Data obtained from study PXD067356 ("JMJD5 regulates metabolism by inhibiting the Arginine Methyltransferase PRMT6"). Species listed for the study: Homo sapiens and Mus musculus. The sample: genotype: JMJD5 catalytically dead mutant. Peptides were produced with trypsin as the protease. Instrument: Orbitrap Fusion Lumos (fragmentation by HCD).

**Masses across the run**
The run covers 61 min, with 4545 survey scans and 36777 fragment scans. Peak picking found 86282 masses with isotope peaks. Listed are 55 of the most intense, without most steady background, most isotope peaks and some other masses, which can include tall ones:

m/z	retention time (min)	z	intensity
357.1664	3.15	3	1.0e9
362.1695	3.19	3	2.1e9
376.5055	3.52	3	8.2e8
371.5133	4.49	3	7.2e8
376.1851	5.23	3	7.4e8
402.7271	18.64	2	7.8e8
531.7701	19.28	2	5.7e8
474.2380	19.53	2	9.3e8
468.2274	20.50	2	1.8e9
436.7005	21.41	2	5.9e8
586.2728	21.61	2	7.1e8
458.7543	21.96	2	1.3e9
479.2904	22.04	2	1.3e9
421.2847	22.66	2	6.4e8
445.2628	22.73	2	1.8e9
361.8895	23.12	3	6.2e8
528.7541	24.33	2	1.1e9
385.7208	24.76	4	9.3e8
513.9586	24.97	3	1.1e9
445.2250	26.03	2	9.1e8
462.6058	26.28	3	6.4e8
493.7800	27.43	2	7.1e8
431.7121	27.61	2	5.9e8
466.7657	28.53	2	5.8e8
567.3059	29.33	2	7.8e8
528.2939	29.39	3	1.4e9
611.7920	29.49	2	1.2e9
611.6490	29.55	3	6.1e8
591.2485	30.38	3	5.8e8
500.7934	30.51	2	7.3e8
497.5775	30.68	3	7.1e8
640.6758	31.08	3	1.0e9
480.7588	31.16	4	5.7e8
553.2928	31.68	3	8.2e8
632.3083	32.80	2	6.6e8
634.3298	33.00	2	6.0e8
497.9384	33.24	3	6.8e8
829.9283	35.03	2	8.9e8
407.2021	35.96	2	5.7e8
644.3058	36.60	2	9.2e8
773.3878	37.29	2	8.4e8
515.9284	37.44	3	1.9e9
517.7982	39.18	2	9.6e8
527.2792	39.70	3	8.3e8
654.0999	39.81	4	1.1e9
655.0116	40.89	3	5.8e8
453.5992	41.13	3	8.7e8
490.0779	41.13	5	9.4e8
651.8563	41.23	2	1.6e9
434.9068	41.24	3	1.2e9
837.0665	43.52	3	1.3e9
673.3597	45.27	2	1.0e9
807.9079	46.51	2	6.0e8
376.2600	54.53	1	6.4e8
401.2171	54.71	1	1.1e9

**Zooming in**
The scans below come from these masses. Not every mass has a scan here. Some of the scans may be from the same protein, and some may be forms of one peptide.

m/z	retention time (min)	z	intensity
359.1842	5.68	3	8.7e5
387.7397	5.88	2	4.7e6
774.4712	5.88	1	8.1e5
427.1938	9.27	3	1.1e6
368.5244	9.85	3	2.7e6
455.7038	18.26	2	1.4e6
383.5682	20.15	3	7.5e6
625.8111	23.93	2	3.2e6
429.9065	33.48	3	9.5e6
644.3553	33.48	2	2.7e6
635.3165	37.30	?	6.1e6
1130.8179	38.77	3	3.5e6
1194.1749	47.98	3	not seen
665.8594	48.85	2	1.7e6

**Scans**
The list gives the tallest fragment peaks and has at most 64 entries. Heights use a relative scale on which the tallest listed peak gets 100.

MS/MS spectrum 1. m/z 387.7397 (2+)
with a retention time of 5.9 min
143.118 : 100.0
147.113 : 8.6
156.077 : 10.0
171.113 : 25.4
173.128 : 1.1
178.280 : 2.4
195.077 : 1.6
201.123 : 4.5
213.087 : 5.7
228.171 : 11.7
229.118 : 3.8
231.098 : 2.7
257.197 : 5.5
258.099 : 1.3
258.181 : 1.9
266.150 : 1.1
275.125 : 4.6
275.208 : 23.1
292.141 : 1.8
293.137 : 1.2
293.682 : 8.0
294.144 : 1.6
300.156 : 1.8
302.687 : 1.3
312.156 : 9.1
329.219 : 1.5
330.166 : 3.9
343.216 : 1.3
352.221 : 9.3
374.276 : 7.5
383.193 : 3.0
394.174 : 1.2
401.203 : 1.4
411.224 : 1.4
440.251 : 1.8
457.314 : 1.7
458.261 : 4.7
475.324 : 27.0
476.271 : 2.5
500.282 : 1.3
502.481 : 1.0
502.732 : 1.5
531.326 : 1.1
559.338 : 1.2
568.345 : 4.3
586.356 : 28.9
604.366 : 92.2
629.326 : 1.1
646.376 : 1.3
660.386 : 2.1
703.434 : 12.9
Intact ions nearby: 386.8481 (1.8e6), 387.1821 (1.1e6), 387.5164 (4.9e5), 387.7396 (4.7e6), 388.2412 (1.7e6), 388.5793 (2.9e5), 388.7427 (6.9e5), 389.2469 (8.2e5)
Ion assignments:
147.113	y1 +K
275.208	y2 +K
374.276	y3 +V
475.324	y4 +T
604.366	y5 +E
302.687	y5++
703.434	y6 +V
352.221	y6++
171.113	b2 +AV
300.156	b3 +E
401.203	b4 +T
257.197	y2-H2O
258.181	y2-NH3
457.314	y4-H2O
586.356	y5-H2O
293.682	y5-H2O++
343.216	y6-H2O++
383.193	b4-H2O
143.118	a2
173.128	internal TV-CO
201.123	internal TV
213.087	internal ET-H2O
228.171	internal VK
229.118	internal VE
231.098	internal ET
312.156	internal VET-H2O
329.219	internal TVK
330.166	internal VET
458.261	internal ETVK
Peptide matches: {"AVETVKK": "high"}

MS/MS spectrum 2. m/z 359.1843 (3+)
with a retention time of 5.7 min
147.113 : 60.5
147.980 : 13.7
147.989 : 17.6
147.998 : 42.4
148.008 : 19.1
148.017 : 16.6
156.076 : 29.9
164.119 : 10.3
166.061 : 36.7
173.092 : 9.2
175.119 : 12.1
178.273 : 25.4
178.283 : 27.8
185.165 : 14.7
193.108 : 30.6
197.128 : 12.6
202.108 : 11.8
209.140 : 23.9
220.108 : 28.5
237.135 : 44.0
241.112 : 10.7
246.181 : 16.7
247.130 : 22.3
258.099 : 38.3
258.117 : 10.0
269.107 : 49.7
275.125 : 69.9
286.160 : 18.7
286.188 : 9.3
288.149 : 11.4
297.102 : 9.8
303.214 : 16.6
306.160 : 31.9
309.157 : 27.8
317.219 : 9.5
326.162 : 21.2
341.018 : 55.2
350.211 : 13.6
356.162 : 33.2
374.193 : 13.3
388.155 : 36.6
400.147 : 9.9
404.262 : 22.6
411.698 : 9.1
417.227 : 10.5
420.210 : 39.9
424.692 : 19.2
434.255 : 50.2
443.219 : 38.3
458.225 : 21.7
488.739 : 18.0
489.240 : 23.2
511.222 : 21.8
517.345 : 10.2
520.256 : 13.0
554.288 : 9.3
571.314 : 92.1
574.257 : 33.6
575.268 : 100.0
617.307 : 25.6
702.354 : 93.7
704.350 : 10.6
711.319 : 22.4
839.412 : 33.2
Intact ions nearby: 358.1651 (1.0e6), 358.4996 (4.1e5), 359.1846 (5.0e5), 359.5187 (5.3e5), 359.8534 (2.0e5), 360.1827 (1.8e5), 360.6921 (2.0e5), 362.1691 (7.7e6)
Ion assignments:
147.113	y1 +K
303.214	y2 +R
434.255	y3 +M
571.314	y4 +H
286.160	y4++
702.354	y5 +M
839.412	y6 +H
420.210	y6++
488.739	y7++ +H
326.162	y7+++
237.135	b2 +VH
374.193	b3 +H
286.188	y2-NH3
417.227	y3-NH3
554.288	y4-NH3
411.698	y6-NH3++
209.140	a2
400.147	internal MHM
Peptide matches: {"VHHMHMRK": "high"}

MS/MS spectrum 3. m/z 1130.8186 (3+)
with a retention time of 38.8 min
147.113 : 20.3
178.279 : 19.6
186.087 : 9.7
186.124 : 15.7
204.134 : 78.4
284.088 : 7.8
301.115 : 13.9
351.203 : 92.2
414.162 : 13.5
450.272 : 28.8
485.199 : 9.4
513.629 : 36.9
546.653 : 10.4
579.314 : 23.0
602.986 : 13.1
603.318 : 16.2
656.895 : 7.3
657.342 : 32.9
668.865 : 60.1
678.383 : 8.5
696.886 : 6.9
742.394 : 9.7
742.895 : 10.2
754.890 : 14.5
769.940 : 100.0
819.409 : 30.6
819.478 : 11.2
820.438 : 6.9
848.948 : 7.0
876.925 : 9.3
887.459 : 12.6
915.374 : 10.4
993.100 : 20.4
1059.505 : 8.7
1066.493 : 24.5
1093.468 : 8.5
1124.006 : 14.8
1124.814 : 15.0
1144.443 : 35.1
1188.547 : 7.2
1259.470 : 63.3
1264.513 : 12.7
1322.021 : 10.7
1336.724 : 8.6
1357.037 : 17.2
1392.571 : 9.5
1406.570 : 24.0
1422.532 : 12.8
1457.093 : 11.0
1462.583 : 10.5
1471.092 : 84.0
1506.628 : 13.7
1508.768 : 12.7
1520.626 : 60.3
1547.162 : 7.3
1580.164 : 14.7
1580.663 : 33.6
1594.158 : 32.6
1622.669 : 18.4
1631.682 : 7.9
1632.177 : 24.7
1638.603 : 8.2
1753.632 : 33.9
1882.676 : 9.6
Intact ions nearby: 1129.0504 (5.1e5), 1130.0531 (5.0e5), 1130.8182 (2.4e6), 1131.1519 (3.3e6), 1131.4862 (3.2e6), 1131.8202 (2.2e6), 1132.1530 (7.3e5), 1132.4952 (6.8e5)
Ion assignments:
147.113	y1 +K
204.134	y2 +G
351.203	y3 +F
450.272	y4 +V
579.314	y5 +E
678.383	y6 +V
1336.724	y13
668.865	y13++
1508.768	y15 +GD
754.890	y15++
819.409	y16++ +E
876.925	y17++ +D
1066.493	y20++ +YSE
1124.006	y21++ +D
414.162	b4
485.199	b5 +A
915.374	b9
1144.443	b12 +GGD
1259.470	b13 +D
1422.532	b14 +Y
1638.603	b16 +SE
1753.632	b17 +D
1882.676	b18 +E
1357.037	b27++
1406.570	b28++ +V
1471.092	b29++ +E
1520.626	b30++ +V
1594.158	b31++ +F
1622.669	b32++ +G
186.124	y2-H2O
1462.583	b29-NH3++
1124.814	precursor-H2O+++
186.087	internal GQ
301.115	internal GQD
Peptide matches: {"(+42.01)-AGQDAGC(+57.02)GRGGDDYSEDEGDSSVSRAAVEVFGK": "high"}

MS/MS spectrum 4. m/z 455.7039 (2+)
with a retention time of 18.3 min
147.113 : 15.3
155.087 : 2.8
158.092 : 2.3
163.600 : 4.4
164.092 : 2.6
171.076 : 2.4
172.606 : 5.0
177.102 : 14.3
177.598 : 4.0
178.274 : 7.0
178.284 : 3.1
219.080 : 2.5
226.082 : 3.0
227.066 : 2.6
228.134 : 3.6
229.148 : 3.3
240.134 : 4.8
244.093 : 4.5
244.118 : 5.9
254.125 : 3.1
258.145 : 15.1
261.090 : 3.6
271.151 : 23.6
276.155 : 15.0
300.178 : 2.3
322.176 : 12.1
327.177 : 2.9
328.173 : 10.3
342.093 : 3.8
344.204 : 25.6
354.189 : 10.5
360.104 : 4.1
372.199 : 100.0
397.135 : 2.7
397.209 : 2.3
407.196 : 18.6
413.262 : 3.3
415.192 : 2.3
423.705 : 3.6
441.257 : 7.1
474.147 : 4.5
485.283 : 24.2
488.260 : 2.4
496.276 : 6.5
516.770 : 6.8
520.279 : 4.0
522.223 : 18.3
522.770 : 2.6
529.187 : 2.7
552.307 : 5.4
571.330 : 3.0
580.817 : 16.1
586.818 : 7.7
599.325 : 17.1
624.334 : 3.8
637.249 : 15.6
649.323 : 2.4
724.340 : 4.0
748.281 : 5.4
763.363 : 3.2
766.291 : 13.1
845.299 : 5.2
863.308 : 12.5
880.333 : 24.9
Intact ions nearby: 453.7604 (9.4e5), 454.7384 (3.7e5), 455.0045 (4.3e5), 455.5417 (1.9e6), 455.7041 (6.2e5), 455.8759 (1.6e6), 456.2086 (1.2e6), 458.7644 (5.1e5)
Ion assignments:
147.113	y1 +K
276.155	y2 +E
407.196	y3 +M
520.279	y4 +L
649.323	y5 +E
763.363	y6 +N
258.145	y2-H2O
423.705	precursor-CH4SO++
Peptide matches: {"M(+15.99)NELMEK": "fairly high"}
Apparently also in the isolation window: RNTLNEDDMEK [z=3] - b2 271.151, b3 372.199, b4 485.283, y4 522.223, b5 599.325, y5 637.249, y6 766.291, y7 880.333

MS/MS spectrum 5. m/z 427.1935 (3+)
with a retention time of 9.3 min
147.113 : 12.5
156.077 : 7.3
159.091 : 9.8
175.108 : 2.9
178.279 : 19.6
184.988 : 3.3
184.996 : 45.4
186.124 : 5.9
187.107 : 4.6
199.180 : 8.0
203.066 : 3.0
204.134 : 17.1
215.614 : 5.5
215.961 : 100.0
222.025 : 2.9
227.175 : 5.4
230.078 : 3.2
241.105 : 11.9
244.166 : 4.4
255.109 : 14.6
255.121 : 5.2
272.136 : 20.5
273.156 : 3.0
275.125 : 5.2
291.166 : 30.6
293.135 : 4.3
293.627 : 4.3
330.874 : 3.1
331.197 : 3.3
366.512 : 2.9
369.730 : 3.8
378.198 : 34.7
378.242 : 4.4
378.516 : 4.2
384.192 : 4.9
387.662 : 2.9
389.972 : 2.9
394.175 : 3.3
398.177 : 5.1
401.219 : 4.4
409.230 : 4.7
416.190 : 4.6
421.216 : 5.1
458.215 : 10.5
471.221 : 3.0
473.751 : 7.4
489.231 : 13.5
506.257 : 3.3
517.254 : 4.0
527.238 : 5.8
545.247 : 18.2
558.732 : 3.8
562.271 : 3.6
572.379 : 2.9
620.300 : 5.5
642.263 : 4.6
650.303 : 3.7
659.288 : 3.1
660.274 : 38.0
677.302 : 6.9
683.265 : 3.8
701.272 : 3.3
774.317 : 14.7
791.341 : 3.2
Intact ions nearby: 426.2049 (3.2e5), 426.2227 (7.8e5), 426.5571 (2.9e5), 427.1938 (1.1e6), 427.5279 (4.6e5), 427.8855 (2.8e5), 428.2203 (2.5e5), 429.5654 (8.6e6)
Ion assignments:
147.113	y1 +K
204.134	y2 +G
291.166	y3 +S
378.198	y4 +S
506.257	y5 +Q
620.300	y6 +N
272.136	b2 +DR
458.215	b3 +W
545.247	b4 +S
660.274	b5 +D
774.317	b6 +N
387.662	b6++
186.124	y2-H2O
187.107	y2-NH3
273.156	y3-H2O
489.231	y5-NH3
255.109	b2-NH3
527.238	b4-H2O
642.263	b5-H2O
517.254	a4
203.066	internal SD
230.078	internal DN
159.091	imm. W
Peptide matches: {"DRWSDNQSSGK": "high"}

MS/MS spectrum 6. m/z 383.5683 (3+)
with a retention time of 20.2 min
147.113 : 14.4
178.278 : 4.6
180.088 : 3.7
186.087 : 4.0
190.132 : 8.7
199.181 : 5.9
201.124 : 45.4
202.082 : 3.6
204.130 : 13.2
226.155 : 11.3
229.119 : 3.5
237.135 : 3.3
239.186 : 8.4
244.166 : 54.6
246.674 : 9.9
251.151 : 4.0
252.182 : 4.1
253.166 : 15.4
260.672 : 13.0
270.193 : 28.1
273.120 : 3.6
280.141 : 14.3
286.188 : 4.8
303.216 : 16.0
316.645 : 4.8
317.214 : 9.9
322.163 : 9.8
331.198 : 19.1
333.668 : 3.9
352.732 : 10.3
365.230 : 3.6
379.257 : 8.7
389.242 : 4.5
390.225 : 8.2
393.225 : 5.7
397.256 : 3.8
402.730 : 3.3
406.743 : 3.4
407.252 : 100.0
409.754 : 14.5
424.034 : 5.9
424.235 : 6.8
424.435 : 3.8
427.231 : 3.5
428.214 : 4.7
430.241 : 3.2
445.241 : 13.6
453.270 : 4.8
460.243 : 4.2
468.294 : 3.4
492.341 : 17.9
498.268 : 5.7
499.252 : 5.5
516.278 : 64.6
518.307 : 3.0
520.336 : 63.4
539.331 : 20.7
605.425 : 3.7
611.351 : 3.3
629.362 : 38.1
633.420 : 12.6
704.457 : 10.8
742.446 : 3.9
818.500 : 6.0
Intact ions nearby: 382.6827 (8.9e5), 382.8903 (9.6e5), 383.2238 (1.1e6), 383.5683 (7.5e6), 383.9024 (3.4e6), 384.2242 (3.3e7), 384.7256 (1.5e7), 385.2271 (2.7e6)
Ion assignments:
147.113	y1 +K
244.166	y2 +P
331.198	y3 +S
445.241	y4 +N
516.278	y5 +A
629.362	y6 +L
742.446	y7 +L
518.307	y9++ +RH
270.193	b2 +LR
407.252	b3 +H
204.130	b3++
520.336	b4 +L
260.672	b4++
633.420	b5 +L
317.214	b5++
704.457	b6 +A
352.732	b6++
818.500	b7 +N
409.754	b7++
453.270	b8++ +S
226.155	y2-H2O
427.231	y4-H2O
428.214	y4-NH3
498.268	y5-H2O
499.252	y5-NH3
611.351	y6-H2O
252.182	b2-H2O
253.166	b2-NH3
389.242	b3-H2O
390.225	b3-NH3
379.257	a3
492.341	a4
605.425	a5
186.087	internal AN
202.082	internal NS
251.151	internal HL
273.120	internal ANS
Peptide matches: {"LRHLLANSPK": "high"}

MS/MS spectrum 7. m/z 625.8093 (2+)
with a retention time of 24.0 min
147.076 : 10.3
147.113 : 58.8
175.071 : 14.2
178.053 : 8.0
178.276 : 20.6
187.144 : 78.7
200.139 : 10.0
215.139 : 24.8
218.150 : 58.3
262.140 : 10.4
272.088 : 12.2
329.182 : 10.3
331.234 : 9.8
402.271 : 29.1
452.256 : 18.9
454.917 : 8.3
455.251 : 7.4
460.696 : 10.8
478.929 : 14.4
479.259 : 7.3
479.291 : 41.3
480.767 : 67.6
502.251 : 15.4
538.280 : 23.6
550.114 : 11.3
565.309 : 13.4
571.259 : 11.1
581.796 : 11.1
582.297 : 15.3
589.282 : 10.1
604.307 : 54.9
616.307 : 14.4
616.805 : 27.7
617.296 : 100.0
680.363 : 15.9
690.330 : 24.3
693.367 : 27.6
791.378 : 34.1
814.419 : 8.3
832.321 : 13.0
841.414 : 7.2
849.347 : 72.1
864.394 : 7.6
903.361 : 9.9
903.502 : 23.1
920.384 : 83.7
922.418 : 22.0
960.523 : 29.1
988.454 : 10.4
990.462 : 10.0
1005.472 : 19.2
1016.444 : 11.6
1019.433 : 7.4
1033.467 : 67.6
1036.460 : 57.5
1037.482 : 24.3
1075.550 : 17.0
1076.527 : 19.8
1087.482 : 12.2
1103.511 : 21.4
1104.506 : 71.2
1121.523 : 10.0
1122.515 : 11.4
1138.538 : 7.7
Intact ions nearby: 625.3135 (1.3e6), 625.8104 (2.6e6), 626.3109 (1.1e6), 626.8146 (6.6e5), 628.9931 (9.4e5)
Ion assignments:
147.113	y1 +K
218.150	y2 +A
331.234	y3 +L
402.271	y4 +A
680.363	y6 +YD
571.259	b4
849.347	b6 +YD
920.384	b7 +A
460.696	b7++
1033.467	b8 +L
1104.506	b9 +A
200.139	y2-H2O
1075.550	y9-H2O
1076.527	y9-NH3
538.280	y9-H2O++
832.321	b6-NH3
903.361	b7-NH3
1016.444	b8-NH3
1087.482	b9-NH3
1005.472	a8
616.805	precursor-H2O++
617.296	precursor-NH3++
Peptide matches: {"(+43.01)-NRQEYDALAK": "medium"}

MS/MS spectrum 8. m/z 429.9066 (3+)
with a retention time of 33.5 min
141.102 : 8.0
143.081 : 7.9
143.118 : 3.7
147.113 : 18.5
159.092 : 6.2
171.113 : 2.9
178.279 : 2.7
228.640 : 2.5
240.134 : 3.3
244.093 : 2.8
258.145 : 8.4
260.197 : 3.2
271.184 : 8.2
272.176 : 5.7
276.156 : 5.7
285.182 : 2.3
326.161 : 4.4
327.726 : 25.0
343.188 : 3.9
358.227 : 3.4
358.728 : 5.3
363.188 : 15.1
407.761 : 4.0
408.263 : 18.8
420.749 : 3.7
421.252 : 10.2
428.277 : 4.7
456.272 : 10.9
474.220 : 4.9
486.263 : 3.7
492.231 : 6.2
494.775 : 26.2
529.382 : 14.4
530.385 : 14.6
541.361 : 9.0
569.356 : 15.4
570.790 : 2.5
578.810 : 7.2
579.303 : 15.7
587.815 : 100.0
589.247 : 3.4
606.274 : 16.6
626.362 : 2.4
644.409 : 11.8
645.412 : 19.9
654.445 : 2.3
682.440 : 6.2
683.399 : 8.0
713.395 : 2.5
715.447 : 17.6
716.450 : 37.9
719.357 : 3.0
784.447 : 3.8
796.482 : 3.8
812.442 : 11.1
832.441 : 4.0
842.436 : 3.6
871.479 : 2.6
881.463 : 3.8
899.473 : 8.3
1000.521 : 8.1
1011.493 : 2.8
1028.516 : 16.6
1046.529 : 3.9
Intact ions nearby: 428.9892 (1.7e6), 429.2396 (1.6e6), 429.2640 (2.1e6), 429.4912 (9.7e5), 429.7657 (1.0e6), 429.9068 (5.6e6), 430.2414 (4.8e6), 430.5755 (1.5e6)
Ion assignments:
147.113	y1 +K
276.156	y2 +E
363.188	y3 +S
492.231	y4 +E
606.274	y5 +N
719.357	y6 +L
832.441	y7 +L
494.775	y8++ +R
587.815	y9++ +W
456.272	b3 +LWR
228.640	b3++
569.356	b4 +L
285.182	b4++
682.440	b5 +L
796.482	b6 +N
258.145	y2-H2O
474.220	y4-H2O
589.247	y5-NH3
486.263	y8-NH3++
578.810	y9-H2O++
579.303	y9-NH3++
272.176	a2
428.277	a3
541.361	a4
654.445	a5
244.093	internal NE
343.188	internal WR
159.092	imm. W
Peptide matches: {"LWRLLNESEK": "high"}

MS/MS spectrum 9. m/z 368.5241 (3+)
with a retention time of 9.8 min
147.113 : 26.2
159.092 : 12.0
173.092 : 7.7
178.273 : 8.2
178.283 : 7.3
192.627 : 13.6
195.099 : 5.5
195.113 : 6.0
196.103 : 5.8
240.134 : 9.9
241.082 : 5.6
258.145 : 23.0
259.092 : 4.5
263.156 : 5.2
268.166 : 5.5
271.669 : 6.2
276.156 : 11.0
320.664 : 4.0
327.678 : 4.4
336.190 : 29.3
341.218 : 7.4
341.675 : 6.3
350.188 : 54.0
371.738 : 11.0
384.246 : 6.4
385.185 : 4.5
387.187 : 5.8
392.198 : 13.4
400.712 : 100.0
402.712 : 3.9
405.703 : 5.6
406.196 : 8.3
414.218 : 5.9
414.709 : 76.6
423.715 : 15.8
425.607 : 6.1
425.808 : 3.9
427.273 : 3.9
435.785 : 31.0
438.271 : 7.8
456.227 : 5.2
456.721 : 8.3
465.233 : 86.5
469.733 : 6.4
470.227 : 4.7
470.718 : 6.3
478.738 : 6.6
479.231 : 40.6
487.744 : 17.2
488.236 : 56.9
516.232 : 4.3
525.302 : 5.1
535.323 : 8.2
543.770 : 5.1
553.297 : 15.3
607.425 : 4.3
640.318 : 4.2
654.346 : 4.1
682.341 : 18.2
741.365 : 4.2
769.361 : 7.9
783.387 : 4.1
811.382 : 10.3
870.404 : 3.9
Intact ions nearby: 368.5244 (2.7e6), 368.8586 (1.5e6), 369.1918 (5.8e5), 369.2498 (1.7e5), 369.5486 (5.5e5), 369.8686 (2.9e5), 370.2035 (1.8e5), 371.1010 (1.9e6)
Ion assignments:
147.113	y1 +K
276.156	y2 +E
384.246	b3 +RAR
192.627	b3++
350.188	b5++ +WE
414.709	b6++ +E
479.231	b7++ +E
258.145	y2-H2O
387.187	y3-H2O
516.232	y4-H2O
553.297	b4-NH3
682.341	b5-NH3
341.675	b5-NH3++
811.382	b6-NH3
405.703	b6-H2O++
406.196	b6-NH3++
470.227	b7-H2O++
470.718	b7-NH3++
241.082	internal EE-H2O
259.092	internal EE
159.092	imm. W
Peptide matches: {"RARWEEEK": "high"}

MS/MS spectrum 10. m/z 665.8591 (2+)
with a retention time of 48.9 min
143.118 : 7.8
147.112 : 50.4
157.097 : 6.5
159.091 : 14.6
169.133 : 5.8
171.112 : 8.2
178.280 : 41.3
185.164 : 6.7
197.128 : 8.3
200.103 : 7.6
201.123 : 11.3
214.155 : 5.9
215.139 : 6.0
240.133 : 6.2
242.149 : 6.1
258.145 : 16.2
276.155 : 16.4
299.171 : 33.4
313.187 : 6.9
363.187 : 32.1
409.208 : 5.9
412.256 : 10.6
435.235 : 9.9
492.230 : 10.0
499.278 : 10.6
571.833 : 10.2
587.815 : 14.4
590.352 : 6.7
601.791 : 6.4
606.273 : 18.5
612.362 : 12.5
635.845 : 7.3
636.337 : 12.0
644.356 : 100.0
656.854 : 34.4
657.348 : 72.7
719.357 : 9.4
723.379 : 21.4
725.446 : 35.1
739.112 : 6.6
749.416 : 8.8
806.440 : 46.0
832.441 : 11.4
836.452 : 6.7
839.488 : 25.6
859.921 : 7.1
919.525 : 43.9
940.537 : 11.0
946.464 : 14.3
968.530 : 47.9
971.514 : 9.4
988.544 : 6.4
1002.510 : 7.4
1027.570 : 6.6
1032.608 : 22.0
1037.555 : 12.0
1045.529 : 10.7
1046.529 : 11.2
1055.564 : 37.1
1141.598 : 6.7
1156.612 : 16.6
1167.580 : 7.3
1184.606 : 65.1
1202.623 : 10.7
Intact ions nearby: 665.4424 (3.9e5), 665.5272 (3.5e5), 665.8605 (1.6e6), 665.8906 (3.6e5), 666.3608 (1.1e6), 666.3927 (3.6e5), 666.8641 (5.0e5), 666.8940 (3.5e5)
Relative to scan 8, this peptide measures about 43.01 Da heavier. Recurring here: scan 8's y1, y2, y3, y4, y5, y6, y7 and y9++. Moved by the same mass: scan 8's b3 to 499.278, b4 to 612.362, b5 to 725.446, b6 to 839.488.
Ion assignments:
147.112	y1 +K
276.155	y2 +E
363.187	y3 +S
492.230	y4 +E
606.273	y5 +N
719.357	y6 +L
832.441	y7 +L
988.544	y8 +R
587.815	y9++ +W
157.097	b1 +(+43.01)-L
499.278	b3 +WR
612.362	b4 +L
725.446	b5 +L
839.488	b6 +N
968.530	b7 +E
1055.564	b8 +S
1184.606	b9 +E
258.145	y2-H2O
971.514	y8-NH3
1156.612	y9-H2O
1037.555	b8-H2O
1167.580	b9-NH3
940.537	a7
1027.570	a8
656.854	precursor-H2O++
657.348	precursor-NH3++
159.091	imm. W
Peptide matches: {"(+43.01)-LWRLLNESEK": "fairly high"}

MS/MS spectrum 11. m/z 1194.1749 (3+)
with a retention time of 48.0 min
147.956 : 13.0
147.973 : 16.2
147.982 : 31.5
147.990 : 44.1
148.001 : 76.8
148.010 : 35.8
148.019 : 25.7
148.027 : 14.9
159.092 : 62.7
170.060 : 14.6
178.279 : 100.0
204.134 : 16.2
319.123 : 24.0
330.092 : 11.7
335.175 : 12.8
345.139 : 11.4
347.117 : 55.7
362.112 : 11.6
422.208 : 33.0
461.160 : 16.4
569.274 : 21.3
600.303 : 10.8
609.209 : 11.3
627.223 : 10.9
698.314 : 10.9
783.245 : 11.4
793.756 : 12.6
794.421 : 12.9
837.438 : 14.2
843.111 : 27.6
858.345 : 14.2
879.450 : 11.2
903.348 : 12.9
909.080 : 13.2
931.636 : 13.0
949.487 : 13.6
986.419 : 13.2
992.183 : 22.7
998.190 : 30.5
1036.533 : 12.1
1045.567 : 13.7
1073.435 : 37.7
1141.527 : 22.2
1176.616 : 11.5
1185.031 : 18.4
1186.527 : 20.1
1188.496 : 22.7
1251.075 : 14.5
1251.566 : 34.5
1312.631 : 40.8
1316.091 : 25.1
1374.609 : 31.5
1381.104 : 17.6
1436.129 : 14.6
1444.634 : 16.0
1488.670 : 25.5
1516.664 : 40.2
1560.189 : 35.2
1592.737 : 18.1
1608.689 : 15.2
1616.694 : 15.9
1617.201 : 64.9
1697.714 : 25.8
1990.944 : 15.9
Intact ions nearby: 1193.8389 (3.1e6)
Ion assignments:
204.134	y2 +GK
335.175	y3 +M
422.208	y4 +S
569.274	y5 +F
698.314	y6 +E
858.345	y7 +C(+57.02)
986.419	y8 +Q
1073.435	y9 +S
1186.527	y10 +L
1374.609	y12 +ST
1141.527	y19++
1251.566	y21++ +GY
1316.091	y22++ +E
1444.634	y24++ +QE
1516.664	y26++ +GS
1560.189	y27++ +S
1617.201	y28++ +N
347.117	b2 +WC(+57.02)
461.160	b3 +N
1436.129	y24-NH3++
1608.689	y28-NH3++
1188.496	b20-H2O++
319.123	a2
345.139	internal SQE
362.112	internal C(+57.02)NS
159.092	imm. W
Peptide matches: {"WC(+57.02)NSGSQEEGYSQYQ(+0.98)RMLSTLSQC(+57.02)EFSMGK isolated at M+1": "low", "WC(+57.02)NSGSQEEGYSQ(+0.98)YQRMLSTLSQC(+57.02)EFSMGK isolated at M+1": "low"}

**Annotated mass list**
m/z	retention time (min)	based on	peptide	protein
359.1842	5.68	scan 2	VHHMHMRK	DROSHA
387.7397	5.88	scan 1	AVETVKK	HAUS7
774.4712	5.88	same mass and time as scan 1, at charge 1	AVETVKK	HAUS7
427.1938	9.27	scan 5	DRWSDNQSSGK	DROSHA
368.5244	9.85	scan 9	RARWEEEK	DROSHA
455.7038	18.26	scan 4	M(+15.99)NELMEK	HAUS7
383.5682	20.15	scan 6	LRHLLANSPK	DROSHA
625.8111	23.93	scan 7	(+43.01)-NRQEYDALAK (uncertain)	THOC7, if the peptide is right
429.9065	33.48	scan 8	LWRLLNESEK	SOX9
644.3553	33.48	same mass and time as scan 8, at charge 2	LWRLLNESEK	SOX9
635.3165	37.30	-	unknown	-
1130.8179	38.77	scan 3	(+42.01)-AGQDAGC(+57.02)GRGGDDYSEDEGDSSVSRAAVEVFGK	HAUS7
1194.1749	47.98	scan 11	WC(+57.02)NSGSQEEGYSQYQ(+0.98)RMLSTLSQC(+57.02)EFSMGK isolated at M+1 (uncertain)	THOC7
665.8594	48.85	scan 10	(+43.01)-LWRLLNESEK	SOX9

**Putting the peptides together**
- Scans 1, 3 and 4: 3 peptides of HAUS augmin-like complex subunit 7 (HAUS7, Q99871). These scans cover residues 2-34, 325-331 and 352-358 of its 358 residues.
- Scans 2, 5, 6 and 9: 4 peptides of Ribonuclease 3 (DROSHA, Q9NRR4). These scans cover residues 362-380, 800-809 and 932-939 of its 1374 residues.